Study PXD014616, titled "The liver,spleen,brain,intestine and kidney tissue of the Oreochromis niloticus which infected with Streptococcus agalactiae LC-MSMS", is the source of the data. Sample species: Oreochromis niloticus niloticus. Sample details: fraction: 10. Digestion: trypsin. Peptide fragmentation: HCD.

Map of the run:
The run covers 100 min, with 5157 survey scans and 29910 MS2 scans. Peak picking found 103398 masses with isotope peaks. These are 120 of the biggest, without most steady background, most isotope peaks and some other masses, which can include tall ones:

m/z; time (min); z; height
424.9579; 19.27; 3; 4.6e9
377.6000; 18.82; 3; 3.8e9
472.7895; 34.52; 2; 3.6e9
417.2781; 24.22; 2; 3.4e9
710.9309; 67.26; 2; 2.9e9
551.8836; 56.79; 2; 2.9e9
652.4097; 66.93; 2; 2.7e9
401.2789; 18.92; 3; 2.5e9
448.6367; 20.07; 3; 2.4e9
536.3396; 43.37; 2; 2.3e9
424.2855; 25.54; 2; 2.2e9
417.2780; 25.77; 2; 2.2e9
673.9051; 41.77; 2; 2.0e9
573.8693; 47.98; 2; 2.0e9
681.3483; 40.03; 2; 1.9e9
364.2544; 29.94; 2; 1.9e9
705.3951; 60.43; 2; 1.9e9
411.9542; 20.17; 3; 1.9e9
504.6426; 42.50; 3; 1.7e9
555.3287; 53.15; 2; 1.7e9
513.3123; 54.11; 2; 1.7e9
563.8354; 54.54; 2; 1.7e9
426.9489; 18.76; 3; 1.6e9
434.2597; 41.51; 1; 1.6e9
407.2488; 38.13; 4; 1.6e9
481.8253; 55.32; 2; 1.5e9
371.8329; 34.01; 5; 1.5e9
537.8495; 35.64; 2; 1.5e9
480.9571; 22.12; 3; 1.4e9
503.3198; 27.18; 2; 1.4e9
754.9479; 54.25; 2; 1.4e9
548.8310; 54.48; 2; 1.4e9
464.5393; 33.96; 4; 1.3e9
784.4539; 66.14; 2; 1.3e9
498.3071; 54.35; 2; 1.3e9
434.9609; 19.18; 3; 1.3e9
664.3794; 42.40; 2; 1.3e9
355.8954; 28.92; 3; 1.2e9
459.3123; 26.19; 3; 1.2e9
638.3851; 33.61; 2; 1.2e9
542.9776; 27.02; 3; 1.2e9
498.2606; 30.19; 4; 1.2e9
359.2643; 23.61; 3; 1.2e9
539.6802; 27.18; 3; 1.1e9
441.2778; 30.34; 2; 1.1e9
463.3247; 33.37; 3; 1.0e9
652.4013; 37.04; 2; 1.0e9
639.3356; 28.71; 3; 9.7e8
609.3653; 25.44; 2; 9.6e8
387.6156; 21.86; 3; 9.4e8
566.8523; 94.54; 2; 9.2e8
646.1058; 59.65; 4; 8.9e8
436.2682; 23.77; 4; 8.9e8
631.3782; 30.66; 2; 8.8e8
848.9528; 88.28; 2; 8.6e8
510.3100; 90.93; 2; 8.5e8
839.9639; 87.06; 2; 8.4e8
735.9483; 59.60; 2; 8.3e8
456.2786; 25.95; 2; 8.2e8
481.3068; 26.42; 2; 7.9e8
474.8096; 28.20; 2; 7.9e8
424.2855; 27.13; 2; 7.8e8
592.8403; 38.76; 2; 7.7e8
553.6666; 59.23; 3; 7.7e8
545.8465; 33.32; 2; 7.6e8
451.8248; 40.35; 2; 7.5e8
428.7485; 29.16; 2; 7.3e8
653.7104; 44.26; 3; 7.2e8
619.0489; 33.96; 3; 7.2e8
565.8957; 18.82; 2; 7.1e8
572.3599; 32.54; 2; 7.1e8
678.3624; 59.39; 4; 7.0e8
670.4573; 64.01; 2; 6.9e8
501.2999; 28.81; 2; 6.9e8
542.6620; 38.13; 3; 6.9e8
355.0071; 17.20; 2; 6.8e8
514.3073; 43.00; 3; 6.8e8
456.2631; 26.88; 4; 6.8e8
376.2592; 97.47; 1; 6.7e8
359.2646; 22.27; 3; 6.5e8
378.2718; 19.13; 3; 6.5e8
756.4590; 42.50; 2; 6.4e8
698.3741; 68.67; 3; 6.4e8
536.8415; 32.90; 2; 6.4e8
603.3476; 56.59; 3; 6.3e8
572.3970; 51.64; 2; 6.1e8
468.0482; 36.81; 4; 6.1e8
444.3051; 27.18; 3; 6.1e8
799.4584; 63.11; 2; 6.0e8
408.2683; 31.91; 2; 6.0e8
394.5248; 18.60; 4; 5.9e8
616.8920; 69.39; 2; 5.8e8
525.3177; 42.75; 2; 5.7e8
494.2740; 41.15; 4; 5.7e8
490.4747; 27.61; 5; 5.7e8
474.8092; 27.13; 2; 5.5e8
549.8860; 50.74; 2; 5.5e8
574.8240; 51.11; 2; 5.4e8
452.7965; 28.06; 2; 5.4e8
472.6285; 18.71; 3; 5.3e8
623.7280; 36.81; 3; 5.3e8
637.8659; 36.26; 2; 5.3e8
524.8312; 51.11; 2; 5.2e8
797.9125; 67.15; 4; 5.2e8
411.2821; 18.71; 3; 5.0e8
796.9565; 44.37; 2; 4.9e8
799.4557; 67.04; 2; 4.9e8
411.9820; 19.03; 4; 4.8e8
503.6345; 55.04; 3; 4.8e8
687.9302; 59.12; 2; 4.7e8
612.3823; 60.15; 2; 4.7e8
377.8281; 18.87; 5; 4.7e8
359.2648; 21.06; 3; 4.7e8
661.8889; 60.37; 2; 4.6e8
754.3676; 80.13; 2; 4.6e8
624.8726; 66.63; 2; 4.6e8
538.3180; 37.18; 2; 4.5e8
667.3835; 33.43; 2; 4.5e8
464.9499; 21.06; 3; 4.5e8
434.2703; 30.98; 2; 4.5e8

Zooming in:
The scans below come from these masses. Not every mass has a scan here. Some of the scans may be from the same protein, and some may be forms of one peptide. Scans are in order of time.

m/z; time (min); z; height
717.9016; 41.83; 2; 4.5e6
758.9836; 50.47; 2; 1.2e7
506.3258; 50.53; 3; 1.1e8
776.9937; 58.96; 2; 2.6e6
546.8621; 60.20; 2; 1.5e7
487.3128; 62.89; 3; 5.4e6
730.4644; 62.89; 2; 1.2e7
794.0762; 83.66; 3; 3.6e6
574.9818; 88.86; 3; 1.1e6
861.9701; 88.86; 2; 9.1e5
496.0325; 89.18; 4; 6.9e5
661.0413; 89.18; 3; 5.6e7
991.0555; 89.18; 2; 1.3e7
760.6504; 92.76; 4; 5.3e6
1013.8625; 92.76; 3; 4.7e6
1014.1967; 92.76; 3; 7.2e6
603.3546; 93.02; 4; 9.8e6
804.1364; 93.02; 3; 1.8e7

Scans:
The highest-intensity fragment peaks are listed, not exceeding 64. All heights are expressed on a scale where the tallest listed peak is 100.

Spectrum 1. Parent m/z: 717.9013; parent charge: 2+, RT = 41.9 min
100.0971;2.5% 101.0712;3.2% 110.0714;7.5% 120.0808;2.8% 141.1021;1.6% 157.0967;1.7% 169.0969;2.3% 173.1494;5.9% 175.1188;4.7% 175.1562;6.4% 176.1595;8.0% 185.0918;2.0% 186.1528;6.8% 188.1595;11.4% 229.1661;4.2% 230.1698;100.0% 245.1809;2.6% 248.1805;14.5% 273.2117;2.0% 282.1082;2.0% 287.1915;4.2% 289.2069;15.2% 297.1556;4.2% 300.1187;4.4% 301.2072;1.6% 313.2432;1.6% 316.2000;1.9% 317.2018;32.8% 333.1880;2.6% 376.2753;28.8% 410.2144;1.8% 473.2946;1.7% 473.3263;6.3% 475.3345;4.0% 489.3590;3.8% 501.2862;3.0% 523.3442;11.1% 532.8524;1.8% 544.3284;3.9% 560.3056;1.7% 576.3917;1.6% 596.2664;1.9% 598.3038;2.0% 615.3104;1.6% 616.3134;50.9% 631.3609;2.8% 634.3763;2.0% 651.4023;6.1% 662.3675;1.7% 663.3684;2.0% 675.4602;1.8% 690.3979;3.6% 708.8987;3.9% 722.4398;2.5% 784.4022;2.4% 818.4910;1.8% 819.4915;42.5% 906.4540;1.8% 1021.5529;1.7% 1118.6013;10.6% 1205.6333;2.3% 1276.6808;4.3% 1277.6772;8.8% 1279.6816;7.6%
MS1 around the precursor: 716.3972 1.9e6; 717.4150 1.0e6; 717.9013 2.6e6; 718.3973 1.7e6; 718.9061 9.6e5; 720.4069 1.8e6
Assignment: (tmt)-SPSDPAQFK(tmt) [0.99]
Peak labels: 101.07 imm Q; 120.08 imm F; 141.10 internal PA-CO; 157.10 internal PS-CO; 169.10 internal PA; 185.09 internal PS; 230.17 tag ion; 282.11 internal PSD-H2O; 289.21 a_1; 297.16 internal PAQ; 300.12 internal PSD; 317.20 b_1; 376.28 y_1; 473.29 a_3; 501.29 b_3; 523.34 y_2; 596.27 internal PSDPAQ; 598.30 b_4-H2O; 616.31 b_4; 634.38 y_3-NH3; 651.40 y_3; 708.90 p-H2O^2; 722.44 y_4; 784.40 b_6; 819.49 y_5; 1021.55 y_7; 1118.60 y_8

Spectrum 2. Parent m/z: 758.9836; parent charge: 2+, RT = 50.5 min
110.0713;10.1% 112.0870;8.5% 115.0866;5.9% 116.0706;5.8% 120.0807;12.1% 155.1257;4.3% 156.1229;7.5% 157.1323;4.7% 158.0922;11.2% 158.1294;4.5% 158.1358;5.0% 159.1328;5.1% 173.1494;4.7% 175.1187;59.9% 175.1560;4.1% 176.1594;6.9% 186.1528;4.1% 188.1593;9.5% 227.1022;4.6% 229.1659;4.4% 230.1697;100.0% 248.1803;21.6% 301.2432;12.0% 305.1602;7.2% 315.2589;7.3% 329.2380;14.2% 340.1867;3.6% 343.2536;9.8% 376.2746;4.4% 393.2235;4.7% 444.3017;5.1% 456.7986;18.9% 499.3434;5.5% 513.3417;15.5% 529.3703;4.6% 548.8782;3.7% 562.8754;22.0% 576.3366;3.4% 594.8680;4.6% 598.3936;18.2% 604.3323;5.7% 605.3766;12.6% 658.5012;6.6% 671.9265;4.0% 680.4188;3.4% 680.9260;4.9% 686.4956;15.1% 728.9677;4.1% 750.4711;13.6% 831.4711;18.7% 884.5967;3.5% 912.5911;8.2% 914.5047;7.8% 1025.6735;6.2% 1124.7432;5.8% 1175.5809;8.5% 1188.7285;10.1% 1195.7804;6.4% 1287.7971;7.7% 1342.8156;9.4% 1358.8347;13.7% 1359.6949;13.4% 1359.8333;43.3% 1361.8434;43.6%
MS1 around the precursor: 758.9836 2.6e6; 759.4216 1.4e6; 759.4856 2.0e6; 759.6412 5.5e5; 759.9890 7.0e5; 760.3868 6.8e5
Assignment: (tmt)-VK(tmt)PEIVAFR [0.99]
Peak labels: 112.09 imm R-NH3; 120.08 imm F; 158.09 y_1-NH3; 175.12 y_1; 227.10 internal PE; 230.17 tag ion; 301.24 a_1; 305.16 y_2-NH3; 329.24 b_1; 340.19 internal PEI; 393.22 y_3; 456.80 b_4^2; 513.34 b_5^2; 562.88 b_6^2; 594.87 y_8^2; 598.39 b_7^2; 605.38 y_5; 658.50 a_2; 671.93 b_8^2; 686.50 b_2; 750.47 p-NH3^2; 831.47 y_7; 884.60 a_4; 912.59 b_4; 1025.67 b_5; 1124.74 b_6; 1188.73 y_8; 1195.78 b_7

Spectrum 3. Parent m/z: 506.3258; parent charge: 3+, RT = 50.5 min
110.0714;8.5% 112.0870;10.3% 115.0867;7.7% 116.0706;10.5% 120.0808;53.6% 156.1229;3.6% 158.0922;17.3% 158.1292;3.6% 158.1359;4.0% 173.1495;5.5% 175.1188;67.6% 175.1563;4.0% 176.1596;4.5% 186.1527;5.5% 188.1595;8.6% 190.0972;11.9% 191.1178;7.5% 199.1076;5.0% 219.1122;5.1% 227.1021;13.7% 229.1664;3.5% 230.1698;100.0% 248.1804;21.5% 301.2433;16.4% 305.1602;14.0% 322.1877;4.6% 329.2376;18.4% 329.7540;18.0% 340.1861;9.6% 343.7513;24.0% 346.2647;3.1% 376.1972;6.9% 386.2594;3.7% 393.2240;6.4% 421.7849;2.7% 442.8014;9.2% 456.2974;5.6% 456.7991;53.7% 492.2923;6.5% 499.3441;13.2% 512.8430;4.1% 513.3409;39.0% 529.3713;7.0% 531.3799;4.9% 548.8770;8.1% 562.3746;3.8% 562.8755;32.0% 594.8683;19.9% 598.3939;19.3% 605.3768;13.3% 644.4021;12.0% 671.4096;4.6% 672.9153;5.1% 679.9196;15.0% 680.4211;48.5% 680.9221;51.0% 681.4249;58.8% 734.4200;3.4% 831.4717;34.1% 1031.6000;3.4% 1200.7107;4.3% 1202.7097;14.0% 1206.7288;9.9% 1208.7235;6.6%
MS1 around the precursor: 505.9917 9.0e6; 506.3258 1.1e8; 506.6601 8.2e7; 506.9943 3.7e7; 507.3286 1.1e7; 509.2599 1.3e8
Same neutral mass as scan 2, at another charge and at about the same time. Shared peaks include that scan's b_5^2, b_6^2, b_7^2, y_1, y_3, y_5, y_7 and y_8^2.
Assignment: (tmt)-VK(tmt)PEIVAFR [0.99]
Peak labels: 112.09 imm R-NH3; 120.08 imm F; 158.09 y_1-NH3; 175.12 y_1; 191.12 internal AF-CO; 199.11 internal PE-CO; 219.11 internal AF; 227.10 internal PE; 230.17 tag ion; 301.24 a_1; 305.16 y_2-NH3; 322.19 y_2; 329.24 b_1; 340.19 internal PEI; 343.75 b_2^2; 376.20 y_3-NH3; 393.22 y_3; 456.80 b_4^2; 492.29 y_4; 513.34 b_5^2; 562.88 b_6^2; 594.87 y_8^2; 598.39 b_7^2; 605.38 y_5; 734.42 y_6; 831.47 y_7

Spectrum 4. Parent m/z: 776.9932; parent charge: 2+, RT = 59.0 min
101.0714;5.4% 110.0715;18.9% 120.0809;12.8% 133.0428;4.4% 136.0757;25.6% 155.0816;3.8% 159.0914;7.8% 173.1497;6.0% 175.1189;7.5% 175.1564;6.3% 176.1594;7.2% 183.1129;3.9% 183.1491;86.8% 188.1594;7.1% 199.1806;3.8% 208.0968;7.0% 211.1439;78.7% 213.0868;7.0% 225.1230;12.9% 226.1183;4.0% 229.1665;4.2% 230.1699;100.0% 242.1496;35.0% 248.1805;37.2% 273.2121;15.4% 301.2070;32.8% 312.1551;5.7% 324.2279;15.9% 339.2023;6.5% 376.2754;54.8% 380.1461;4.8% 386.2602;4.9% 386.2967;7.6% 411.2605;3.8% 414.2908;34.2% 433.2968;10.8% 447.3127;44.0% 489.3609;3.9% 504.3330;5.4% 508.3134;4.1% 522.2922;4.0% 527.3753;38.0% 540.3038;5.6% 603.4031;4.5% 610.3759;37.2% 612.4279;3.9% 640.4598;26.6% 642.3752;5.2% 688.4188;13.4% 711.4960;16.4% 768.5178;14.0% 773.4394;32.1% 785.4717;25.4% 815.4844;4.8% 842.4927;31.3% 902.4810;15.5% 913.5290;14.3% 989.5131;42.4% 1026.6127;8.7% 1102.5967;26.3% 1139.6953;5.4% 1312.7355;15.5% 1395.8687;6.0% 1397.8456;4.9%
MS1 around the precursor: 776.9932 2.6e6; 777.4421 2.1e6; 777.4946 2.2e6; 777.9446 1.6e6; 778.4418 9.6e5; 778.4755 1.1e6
Assignment: (tmt)-AILLAGPPGTGK(tmt) [0.99]
Peak labels: 226.12 internal AGP; 230.17 tag ion; 242.15 internal LAG; 273.21 a_1; 301.21 b_1; 339.20 internal LAGP; 376.28 y_1; 386.30 a_2; 414.29 b_2; 433.30 y_2; 527.38 b_3; 640.46 b_4; 688.42 y_5; 711.50 b_5; 768.52 b_6; 785.47 y_6; 842.49 y_7; 913.53 y_8; 1026.61 y_9; 1139.70 y_10

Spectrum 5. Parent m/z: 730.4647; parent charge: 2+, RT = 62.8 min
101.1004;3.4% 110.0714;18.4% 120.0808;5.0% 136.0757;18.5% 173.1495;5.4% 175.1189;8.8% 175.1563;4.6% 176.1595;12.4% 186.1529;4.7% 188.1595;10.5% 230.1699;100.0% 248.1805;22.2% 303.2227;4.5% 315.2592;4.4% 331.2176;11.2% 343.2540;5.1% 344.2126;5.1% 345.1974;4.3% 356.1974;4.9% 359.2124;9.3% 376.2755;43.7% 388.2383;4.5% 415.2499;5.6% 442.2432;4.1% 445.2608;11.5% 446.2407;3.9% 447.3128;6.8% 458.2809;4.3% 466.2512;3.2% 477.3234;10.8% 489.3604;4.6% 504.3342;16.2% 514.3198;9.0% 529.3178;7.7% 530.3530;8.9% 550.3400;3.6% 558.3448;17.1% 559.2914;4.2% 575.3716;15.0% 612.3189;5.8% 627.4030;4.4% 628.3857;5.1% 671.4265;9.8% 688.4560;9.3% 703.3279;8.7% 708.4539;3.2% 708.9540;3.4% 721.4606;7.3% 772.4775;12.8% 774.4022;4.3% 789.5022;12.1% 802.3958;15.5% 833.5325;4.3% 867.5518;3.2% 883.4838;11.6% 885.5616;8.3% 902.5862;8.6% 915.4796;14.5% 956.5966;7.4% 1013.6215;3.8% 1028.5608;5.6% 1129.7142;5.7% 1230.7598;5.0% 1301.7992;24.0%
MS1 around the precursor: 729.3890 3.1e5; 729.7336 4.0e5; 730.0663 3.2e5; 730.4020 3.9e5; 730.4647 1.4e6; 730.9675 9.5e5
Assignment: (tmt)-TGGLLTLAGAK(tmt) [0.99]
Peak labels: 230.17 tag ion; 303.22 a_1; 331.22 b_1; 376.28 y_1; 388.24 b_2; 445.26 b_3; 447.31 y_2; 504.33 y_3; 530.35 a_4; 558.34 b_4; 575.37 y_4; 671.43 b_5; 688.46 y_5; 721.46 p-H2O^2; 772.48 b_6; 789.50 y_6; 867.55 b_7-H2O; 885.56 b_7; 902.59 y_7; 956.60 b_8; 1013.62 b_9; 1129.71 y_10

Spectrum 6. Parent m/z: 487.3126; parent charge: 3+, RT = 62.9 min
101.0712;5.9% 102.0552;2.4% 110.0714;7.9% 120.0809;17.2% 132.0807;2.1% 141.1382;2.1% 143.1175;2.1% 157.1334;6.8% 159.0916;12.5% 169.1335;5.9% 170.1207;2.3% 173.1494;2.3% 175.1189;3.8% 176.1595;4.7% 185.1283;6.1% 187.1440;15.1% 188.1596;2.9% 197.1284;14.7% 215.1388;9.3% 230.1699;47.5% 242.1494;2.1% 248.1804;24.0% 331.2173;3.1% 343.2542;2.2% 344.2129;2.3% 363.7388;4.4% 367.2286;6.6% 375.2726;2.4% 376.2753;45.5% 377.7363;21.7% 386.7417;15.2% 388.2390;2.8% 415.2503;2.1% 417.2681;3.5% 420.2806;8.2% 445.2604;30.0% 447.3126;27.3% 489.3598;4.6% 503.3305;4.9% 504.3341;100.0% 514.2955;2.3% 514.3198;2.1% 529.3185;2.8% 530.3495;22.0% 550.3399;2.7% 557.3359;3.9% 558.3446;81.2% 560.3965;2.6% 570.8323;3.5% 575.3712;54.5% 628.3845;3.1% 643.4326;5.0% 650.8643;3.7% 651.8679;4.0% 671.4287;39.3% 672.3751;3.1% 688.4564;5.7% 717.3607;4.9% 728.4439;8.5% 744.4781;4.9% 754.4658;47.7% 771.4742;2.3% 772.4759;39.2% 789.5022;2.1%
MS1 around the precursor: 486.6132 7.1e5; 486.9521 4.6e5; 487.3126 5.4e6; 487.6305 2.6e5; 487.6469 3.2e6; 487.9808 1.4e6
Same neutral mass as scan 5, at another charge and at about the same time. Shared peaks include that scan's b_5, b_6, y_1, y_2, y_3, y_4, y_5 and y_6.
Assignment: (tmt)-TGGLLTLAGAK(tmt) [0.99]
Peak labels: 157.13 internal LA-CO; 185.13 internal LA; 187.14 internal LT-CO; 197.13 internal LT-H2O; 215.14 internal LT; 230.17 tag ion; 242.15 internal LAG; 331.22 b_1; 376.28 y_1; 386.74 y_6-NH3^2; 388.24 b_2; 417.27 a_3; 445.26 b_3; 447.31 y_2; 504.33 y_3; 530.35 a_4; 558.34 b_4; 575.37 y_4; 643.43 a_5; 671.43 b_5; 688.46 y_5; 744.48 a_6; 754.47 b_6-H2O; 772.48 b_6; 789.50 y_6

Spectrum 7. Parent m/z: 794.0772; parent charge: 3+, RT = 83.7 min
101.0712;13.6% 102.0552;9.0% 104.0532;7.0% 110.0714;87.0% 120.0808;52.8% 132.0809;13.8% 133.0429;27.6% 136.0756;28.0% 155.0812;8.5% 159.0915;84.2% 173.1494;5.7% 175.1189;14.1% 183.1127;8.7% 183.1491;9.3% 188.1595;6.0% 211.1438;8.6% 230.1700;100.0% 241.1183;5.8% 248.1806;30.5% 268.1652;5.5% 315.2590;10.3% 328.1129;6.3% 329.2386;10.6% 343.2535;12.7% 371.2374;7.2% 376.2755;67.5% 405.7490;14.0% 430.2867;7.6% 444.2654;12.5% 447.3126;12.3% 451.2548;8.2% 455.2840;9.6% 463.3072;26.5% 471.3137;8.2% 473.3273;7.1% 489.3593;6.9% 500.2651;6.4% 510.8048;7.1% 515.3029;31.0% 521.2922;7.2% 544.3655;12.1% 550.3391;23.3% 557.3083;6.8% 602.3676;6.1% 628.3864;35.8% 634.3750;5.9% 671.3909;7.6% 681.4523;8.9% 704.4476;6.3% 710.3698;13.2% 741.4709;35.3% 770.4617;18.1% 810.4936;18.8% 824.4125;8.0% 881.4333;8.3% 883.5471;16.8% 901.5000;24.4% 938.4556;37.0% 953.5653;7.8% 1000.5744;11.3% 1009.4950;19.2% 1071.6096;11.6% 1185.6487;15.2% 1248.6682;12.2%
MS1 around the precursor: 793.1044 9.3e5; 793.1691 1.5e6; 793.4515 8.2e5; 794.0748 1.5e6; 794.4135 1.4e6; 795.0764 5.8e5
Assignment: (tmt)-VDAILC(cam)VAGGWAGGNC(cam)SSK(tmt) [0.99]
Peak labels: 133.04 imm C(cam); 159.09 imm W; 230.17 tag ion; 329.24 b_1; 376.28 y_1; 444.27 b_2; 463.31 y_2; 515.30 b_3; 550.34 y_3; 628.39 b_4; 710.37 y_4; 741.47 b_5; 824.41 y_5; 881.43 y_6; 901.50 b_6; 938.46 y_7; 1000.57 b_7; 1009.50 y_8; 1071.61 b_8; 1185.65 b_10

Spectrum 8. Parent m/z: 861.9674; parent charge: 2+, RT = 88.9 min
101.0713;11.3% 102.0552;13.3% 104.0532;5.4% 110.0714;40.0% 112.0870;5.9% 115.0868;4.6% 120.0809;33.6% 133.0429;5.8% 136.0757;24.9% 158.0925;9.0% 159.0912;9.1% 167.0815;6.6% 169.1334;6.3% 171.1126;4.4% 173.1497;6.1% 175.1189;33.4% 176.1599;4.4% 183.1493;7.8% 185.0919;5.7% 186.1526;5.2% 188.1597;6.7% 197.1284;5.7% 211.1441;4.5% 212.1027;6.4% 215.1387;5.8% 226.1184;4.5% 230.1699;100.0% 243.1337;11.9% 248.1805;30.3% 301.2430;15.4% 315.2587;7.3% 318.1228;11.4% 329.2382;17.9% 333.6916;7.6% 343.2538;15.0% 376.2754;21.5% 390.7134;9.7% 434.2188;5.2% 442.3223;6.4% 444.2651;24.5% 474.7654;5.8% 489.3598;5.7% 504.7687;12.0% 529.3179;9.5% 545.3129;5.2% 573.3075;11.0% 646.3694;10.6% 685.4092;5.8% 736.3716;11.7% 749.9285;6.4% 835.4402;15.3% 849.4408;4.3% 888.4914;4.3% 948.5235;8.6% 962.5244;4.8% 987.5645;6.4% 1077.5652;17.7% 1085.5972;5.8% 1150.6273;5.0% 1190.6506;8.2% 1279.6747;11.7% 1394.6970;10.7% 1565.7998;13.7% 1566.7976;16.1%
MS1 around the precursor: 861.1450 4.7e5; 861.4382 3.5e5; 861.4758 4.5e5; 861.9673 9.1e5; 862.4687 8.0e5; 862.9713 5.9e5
Assignment: (tmt)-VDEYVLELVVC(cam)R [0.99]
Peak labels: 102.06 imm E; 112.09 imm R-NH3; 133.04 imm C(cam); 136.08 imm Y; 158.09 y_1-NH3; 175.12 y_1; 230.17 tag ion; 301.24 a_1; 318.12 y_2-NH3; 329.24 b_1; 434.22 y_3; 444.27 b_2; 545.31 a_3; 573.31 b_3; 646.37 y_5; 736.37 b_4; 835.44 b_5; 888.49 y_7; 948.52 b_6; 987.56 y_8; 1077.57 b_7; 1150.63 y_9; 1190.65 b_8; 1279.67 y_10; 1394.70 y_11

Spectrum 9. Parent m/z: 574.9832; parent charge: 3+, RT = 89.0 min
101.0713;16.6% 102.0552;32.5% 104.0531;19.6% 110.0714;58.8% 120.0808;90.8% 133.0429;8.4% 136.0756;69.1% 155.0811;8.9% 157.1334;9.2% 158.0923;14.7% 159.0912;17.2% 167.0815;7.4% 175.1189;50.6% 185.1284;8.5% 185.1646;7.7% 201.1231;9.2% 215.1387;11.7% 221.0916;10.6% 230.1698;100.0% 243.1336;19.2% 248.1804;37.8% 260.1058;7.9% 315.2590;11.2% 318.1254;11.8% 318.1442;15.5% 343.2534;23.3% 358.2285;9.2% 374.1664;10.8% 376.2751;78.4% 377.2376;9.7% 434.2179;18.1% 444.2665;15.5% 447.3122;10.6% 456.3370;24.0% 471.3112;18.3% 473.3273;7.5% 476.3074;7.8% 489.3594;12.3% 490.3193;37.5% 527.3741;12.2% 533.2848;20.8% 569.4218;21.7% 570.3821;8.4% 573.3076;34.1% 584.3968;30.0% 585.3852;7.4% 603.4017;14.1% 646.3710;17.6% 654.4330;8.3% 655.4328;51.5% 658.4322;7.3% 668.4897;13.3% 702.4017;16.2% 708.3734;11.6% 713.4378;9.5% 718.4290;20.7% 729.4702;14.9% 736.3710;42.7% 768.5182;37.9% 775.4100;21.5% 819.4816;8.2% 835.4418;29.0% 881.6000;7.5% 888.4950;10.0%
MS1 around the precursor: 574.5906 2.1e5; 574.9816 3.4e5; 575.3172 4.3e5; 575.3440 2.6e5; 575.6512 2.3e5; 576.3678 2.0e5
Same neutral mass as scan 8, in a different charge state and at about the same time. Recurring here: that scan's b_2, b_3, b_4, b_5, y_1, y_3, y_5 and y_7.
Assignment: (tmt)-VDEYVLELVVC(cam)R [0.99]
Peak labels: 102.06 imm E; 133.04 imm C(cam); 136.08 imm Y; 158.09 y_1-NH3; 175.12 y_1; 230.17 tag ion; 318.13 y_2-NH3; 434.22 y_3; 444.27 b_2; 533.28 y_4; 573.31 b_3; 646.37 y_5; 708.37 a_4; 736.37 b_4; 775.41 y_6; 835.44 b_5; 888.50 y_7

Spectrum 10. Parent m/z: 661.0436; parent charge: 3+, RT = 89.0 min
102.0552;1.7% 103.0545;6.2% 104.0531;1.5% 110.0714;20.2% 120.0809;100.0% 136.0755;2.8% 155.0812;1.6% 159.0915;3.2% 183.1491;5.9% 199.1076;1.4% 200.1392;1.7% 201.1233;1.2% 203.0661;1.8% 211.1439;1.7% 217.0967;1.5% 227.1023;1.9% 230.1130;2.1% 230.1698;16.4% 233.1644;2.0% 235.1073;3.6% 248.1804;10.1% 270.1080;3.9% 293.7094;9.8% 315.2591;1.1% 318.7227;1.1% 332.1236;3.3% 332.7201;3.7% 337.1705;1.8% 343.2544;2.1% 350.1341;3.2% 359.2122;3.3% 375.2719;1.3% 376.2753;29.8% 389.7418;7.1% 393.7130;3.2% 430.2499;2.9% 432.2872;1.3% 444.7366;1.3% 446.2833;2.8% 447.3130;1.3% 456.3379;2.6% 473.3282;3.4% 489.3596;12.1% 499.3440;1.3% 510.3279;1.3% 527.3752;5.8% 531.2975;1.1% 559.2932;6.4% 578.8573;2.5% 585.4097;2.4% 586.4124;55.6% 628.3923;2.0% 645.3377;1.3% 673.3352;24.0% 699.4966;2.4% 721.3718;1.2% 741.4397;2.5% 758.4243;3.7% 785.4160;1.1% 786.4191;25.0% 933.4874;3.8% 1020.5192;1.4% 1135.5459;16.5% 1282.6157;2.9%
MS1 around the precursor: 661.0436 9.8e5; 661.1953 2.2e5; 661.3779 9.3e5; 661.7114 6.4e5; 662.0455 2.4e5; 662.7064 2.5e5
Assignment: (tmt)-EAENLFSDFIPLK(tmt) [0.90]
Peak labels: 102.06 imm E; 120.08 imm F; 183.15 internal IP-CO; 203.07 internal SD; 211.14 internal IP; 217.10 internal FS-H2O; 230.17 tag ion; 235.11 internal FS; 293.71 y_3^2; 332.12 internal FSD-H2O; 350.13 internal FSD; 359.21 b_1; 376.28 y_1; 430.25 b_2; 489.36 y_2; 531.30 a_3; 559.29 b_3; 586.41 y_3; 645.34 a_4; 673.34 b_4; 699.50 y_4; 758.42 a_5; 786.42 b_5; 933.49 b_6; 1020.52 b_7; 1135.55 b_8; 1282.62 b_9

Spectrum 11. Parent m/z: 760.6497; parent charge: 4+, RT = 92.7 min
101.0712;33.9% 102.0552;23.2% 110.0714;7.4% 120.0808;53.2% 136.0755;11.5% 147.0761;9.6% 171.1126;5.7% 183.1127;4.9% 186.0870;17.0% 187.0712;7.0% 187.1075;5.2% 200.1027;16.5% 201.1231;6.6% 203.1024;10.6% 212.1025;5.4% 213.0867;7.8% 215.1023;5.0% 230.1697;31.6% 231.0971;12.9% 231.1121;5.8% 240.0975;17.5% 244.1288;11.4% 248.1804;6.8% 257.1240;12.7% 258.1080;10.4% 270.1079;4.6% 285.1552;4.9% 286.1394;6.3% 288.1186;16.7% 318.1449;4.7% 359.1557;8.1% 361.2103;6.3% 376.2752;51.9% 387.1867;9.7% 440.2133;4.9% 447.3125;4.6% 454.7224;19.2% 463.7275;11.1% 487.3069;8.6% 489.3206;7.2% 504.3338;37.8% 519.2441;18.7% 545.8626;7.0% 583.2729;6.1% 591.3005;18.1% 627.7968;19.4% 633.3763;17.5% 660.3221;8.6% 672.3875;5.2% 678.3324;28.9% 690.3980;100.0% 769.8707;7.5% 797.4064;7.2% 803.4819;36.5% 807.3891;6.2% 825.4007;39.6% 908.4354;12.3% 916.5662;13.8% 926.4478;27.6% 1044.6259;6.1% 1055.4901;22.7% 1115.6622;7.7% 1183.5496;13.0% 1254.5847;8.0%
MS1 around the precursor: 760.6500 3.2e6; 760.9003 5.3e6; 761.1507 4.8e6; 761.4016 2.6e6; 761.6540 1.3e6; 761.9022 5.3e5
Assignment: (tmt)-MTESFTEQAGQVTADVAQLLGEQK(tmt) [0.99]
Peak labels: 101.07 imm Q; 102.06 imm E; 120.08 imm F; 171.11 internal VA; 183.11 internal VT-H2O; 186.09 internal GQ; 187.07 internal AD; 187.11 internal DV-CO; 200.10 internal QA; 201.12 internal VT; 203.10 internal TE-CO; 213.09 internal TE-H2O; 215.10 internal DV; 230.17 tag ion; 231.10 internal TE; 240.10 internal EQ-H2O; 257.12 internal QAG; 258.11 internal EQ; 270.11 internal TAD-H2O; 285.16 internal GQV; 286.14 internal ADV; 288.12 internal TAD; 359.16 internal TEQ; 361.21 b_1; 376.28 y_1; 387.19 internal VTAD; 487.31 y_2-NH3; 504.33 y_2; 591.30 b_3; 633.38 y_3; 660.32 b_4-H2O; 672.39 y_4-H2O; 678.33 b_4; 690.40 y_4; 797.41 a_5; 803.48 y_5; 807.39 b_5-H2O; 825.40 b_5; 908.44 b_6-H2O; 916.57 y_6; 926.45 b_6; 1044.63 y_7; 1055.49 b_7; 1115.66 y_8; 1183.55 b_8; 1254.58 b_9

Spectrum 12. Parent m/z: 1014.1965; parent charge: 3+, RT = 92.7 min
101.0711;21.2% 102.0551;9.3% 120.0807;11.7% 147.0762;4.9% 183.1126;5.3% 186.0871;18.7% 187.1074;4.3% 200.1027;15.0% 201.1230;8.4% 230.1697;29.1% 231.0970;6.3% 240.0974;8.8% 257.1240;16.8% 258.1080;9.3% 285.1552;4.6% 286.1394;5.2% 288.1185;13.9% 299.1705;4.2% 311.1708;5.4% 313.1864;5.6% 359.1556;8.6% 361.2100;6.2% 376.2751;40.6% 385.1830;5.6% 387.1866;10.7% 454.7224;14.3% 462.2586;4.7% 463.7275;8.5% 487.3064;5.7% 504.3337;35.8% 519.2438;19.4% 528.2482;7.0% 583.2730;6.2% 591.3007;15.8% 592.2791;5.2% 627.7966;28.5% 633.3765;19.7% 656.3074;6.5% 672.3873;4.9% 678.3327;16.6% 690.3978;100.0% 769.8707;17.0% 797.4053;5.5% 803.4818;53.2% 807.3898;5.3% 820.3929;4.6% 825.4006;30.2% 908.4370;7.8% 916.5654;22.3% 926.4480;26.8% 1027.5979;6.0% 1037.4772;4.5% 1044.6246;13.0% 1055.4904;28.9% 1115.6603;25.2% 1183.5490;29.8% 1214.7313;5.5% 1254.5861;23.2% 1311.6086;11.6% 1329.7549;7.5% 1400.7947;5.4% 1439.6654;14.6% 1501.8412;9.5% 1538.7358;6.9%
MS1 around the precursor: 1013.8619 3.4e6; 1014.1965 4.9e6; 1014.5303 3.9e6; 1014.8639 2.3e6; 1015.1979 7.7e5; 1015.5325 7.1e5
Assignment: (tmt)-MTESFTEQAGQVTADVAQLLGEQK(tmt) isolated at M+1 [0.99]
Peak labels: 101.07 imm Q; 102.06 imm E; 120.08 imm F; 183.11 internal VT-H2O; 186.09 internal GQ; 200.10 internal QA; 201.12 internal VT; 230.17 tag ion; 231.10 internal TE; 240.10 internal EQ-H2O; 257.12 internal QAG; 258.11 internal EQ; 285.16 internal GQV; 286.14 internal ADV; 288.12 internal TAD; 299.17 internal VAQ; 313.19 internal AQL; 359.16 internal TEQ; 361.21 b_1; 376.28 y_1; 385.18 internal QAGQ; 387.19 internal VTAD; 462.26 b_2; 487.31 y_2-NH3; 504.33 y_2; 591.30 b_3; 633.38 y_3; 672.39 y_4-H2O; 678.33 b_4; 690.40 y_4; 797.41 a_5; 803.48 y_5; 807.39 b_5-H2O; 825.40 b_5; 908.44 b_6-H2O; 916.57 y_6; 926.45 b_6; 1027.60 y_7-NH3; 1037.48 b_7-H2O; 1044.62 y_7; 1055.49 b_7; 1115.66 y_8; 1183.55 b_8; 1214.73 y_9; 1254.59 b_9; 1311.61 b_10; 1329.75 y_10; 1400.79 y_11; 1439.67 b_11; 1501.84 y_12; 1538.74 b_12

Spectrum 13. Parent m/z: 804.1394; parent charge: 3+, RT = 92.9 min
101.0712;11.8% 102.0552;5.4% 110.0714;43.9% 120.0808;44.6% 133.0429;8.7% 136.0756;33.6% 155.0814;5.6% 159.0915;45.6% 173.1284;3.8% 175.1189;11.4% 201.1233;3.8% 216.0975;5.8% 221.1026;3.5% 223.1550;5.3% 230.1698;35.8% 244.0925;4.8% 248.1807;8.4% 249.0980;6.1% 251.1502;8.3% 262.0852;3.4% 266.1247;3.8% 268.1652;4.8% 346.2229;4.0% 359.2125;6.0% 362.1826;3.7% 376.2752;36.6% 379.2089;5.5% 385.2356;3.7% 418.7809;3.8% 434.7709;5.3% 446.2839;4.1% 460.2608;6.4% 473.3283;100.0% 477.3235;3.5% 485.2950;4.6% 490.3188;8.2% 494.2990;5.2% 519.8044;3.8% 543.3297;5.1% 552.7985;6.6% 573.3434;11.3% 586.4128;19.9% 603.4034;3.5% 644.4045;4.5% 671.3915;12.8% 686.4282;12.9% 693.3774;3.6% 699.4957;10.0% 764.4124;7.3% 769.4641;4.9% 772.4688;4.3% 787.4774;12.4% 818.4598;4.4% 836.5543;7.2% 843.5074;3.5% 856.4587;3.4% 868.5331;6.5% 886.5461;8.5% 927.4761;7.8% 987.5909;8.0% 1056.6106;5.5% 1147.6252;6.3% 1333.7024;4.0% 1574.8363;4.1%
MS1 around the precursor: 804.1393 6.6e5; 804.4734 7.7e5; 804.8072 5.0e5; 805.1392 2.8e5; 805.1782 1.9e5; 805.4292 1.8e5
Assignment: (tmt)-ETIITVTC(cam)WIQHLIPK(tmt) [0.99]
Peak labels: 101.07 imm Q; 102.06 imm E; 110.07 imm H; 133.04 imm C(cam); 159.09 imm W; 173.13 internal TV-CO; 201.12 internal TV; 223.16 internal HL-CO; 230.17 tag ion; 251.15 internal HL; 262.09 internal TC(cam); 266.12 internal QH; 359.21 b_1; 376.28 y_1; 379.21 internal IQH; 418.78 y_5^2; 460.26 b_2; 473.33 y_2; 573.34 b_3; 586.41 y_3; 686.43 b_4; 699.50 y_4; 769.46 b_5-H2O; 787.48 b_5; 836.55 y_5; 856.46 b_12^2; 868.53 b_6-H2O; 886.55 b_6; 987.59 b_7; 1147.63 b_8; 1333.70 b_9; 1574.84 b_11
Likely interfering peptide: (tmt)-EALQFSQAIQAVNEAVDSGDAAQTLAALR [z=4] - 175.12 y_1; 543.33 b_3; 644.40 y_6; 671.39 b_4; 772.47 y_7; 818.46 b_5; 843.51 y_8

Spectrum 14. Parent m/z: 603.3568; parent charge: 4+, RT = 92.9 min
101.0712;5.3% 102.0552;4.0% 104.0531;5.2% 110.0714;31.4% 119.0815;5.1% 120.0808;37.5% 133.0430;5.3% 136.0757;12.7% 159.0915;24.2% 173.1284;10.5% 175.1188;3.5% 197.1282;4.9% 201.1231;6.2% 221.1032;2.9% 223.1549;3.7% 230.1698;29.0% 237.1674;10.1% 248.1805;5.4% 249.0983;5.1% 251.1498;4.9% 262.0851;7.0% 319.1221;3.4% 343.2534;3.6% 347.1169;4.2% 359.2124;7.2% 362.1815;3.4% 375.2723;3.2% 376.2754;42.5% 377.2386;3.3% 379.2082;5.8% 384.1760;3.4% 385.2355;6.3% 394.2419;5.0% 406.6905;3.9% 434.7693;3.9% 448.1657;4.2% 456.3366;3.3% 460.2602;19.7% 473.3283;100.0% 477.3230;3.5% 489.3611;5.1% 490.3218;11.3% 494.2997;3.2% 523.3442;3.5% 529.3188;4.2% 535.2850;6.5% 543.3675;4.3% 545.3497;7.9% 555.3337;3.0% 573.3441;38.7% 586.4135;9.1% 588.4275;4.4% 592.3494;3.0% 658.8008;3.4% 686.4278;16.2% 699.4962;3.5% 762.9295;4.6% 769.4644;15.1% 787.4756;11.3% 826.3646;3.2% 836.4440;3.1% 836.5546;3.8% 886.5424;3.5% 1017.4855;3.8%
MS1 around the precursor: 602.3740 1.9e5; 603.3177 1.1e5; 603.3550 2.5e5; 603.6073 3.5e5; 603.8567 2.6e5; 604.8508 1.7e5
Same neutral mass as scan 13, in a different charge state and at about the same time. The peaks in common include that scan's b_4, b_5, b_6, y_1, y_2, y_3, y_4 and y_5.
Assignment: (tmt)-ETIITVTC(cam)WIQHLIPK(tmt) [0.99]
Peak labels: 101.07 imm Q; 102.06 imm E; 110.07 imm H; 133.04 imm C(cam); 159.09 imm W; 173.13 internal TV-CO; 201.12 internal TV; 223.15 internal HL-CO; 230.17 tag ion; 237.17 y_2^2; 251.15 internal HL; 262.09 internal TC(cam); 319.12 internal C(cam)W-CO; 347.12 internal C(cam)W; 359.21 b_1; 376.28 y_1; 379.21 internal IQH; 448.17 internal TC(cam)W; 460.26 b_2; 473.33 y_2; 545.35 a_3; 555.33 b_3-H2O; 573.34 b_3; 586.41 y_3; 686.43 b_4; 699.50 y_4; 762.93 y_10^2; 769.46 b_5-H2O; 787.48 b_5; 836.55 y_5; 886.54 b_6

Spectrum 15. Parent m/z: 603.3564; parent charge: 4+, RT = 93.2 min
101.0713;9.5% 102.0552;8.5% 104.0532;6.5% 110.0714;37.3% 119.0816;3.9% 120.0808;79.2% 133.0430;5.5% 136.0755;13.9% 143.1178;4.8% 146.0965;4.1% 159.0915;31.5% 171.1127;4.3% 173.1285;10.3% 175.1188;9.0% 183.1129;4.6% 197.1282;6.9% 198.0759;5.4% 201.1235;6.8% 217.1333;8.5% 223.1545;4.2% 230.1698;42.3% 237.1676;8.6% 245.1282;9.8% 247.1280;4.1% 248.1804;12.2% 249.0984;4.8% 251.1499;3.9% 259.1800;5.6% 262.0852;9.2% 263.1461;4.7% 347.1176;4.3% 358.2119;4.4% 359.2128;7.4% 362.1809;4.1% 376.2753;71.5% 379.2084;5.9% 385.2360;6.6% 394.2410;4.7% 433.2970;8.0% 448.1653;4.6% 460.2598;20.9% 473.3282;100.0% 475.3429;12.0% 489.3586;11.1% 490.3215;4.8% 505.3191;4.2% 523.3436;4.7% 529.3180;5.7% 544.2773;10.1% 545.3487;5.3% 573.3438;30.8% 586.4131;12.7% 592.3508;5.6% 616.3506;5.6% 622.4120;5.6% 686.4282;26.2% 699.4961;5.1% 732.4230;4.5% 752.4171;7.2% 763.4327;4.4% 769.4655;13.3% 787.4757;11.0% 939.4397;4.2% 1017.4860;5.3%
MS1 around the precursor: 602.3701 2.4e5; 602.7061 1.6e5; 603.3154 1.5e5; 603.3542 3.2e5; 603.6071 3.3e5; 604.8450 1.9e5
The same neutral mass as scan 13, in a different charge state and at about the same time. Recurring here: scan 13's b_2, b_3, b_4, b_5, y_1, y_2, y_3 and y_4.
Assignment: (tmt)-ETIITVTC(cam)WIQHLIPK(tmt) [0.99]
Peak labels: 101.07 imm Q; 102.06 imm E; 110.07 imm H; 133.04 imm C(cam); 159.09 imm W; 173.13 internal TV-CO; 183.11 internal TV-H2O; 201.12 internal TV; 223.15 internal HL-CO; 230.17 tag ion; 237.17 y_2^2; 251.15 internal HL; 262.09 internal TC(cam); 347.12 internal C(cam)W; 359.21 b_1; 376.28 y_1; 379.21 internal IQH; 448.17 internal TC(cam)W; 460.26 b_2; 473.33 y_2; 545.35 a_3; 573.34 b_3; 586.41 y_3; 686.43 b_4; 699.50 y_4; 769.47 b_5-H2O; 787.48 b_5

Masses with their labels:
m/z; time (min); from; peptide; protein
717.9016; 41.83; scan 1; (tmt)-SPSDPAQFK(tmt); si:dkey-222f8.3
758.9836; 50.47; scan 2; (tmt)-VK(tmt)PEIVAFR; PSME2
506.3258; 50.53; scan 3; (tmt)-VK(tmt)PEIVAFR; PSME2
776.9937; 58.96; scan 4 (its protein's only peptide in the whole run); (tmt)-AILLAGPPGTGK(tmt); RUVBL1 (rests on one peptide)
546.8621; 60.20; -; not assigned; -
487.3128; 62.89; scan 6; (tmt)-TGGLLTLAGAK(tmt); QDPR
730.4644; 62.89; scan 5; (tmt)-TGGLLTLAGAK(tmt); QDPR
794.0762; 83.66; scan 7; (tmt)-VDAILC(cam)VAGGWAGGNC(cam)SSK(tmt); QDPR
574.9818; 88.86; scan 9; (tmt)-VDEYVLELVVC(cam)R; si:dkey-222f8.3
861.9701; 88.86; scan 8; (tmt)-VDEYVLELVVC(cam)R; si:dkey-222f8.3
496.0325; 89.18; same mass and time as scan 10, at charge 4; (tmt)-EAENLFSDFIPLK(tmt); PSME2
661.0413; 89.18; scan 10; (tmt)-EAENLFSDFIPLK(tmt); PSME2
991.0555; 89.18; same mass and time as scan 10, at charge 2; (tmt)-EAENLFSDFIPLK(tmt); PSME2
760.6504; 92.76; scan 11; (tmt)-MTESFTEQAGQVTADVAQLLGEQK(tmt); QDPR
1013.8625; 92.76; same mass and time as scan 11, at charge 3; (tmt)-MTESFTEQAGQVTADVAQLLGEQK(tmt); QDPR
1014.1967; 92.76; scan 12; (tmt)-MTESFTEQAGQVTADVAQLLGEQK(tmt) isolated at M+1; QDPR
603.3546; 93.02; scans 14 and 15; (tmt)-ETIITVTC(cam)WIQHLIPK(tmt); PSME2
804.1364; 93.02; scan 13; (tmt)-ETIITVTC(cam)WIQHLIPK(tmt); PSME2

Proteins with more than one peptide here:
- Scans 1, 8 and 9: 2 peptides of Uridylate-specific endoribonuclease (si:dkey-222f8.3, A0A669BL65). These scans cover residues 127-135 and 259-270 of its 290 residues.
- Scans 2, 3, 10, 13, 14 and 15: 3 peptides of Proteasome activator complex subunit 2 (PSME2, I3JHK6). These scans cover residues 27-39 and 113-137 of its 245 residues.
- Scans 5, 6, 7, 11 and 12: 3 peptides of Dihydropteridine reductase (QDPR, I3IYE7). These scans cover residues 49-91 and 121-131 of its 241 residues.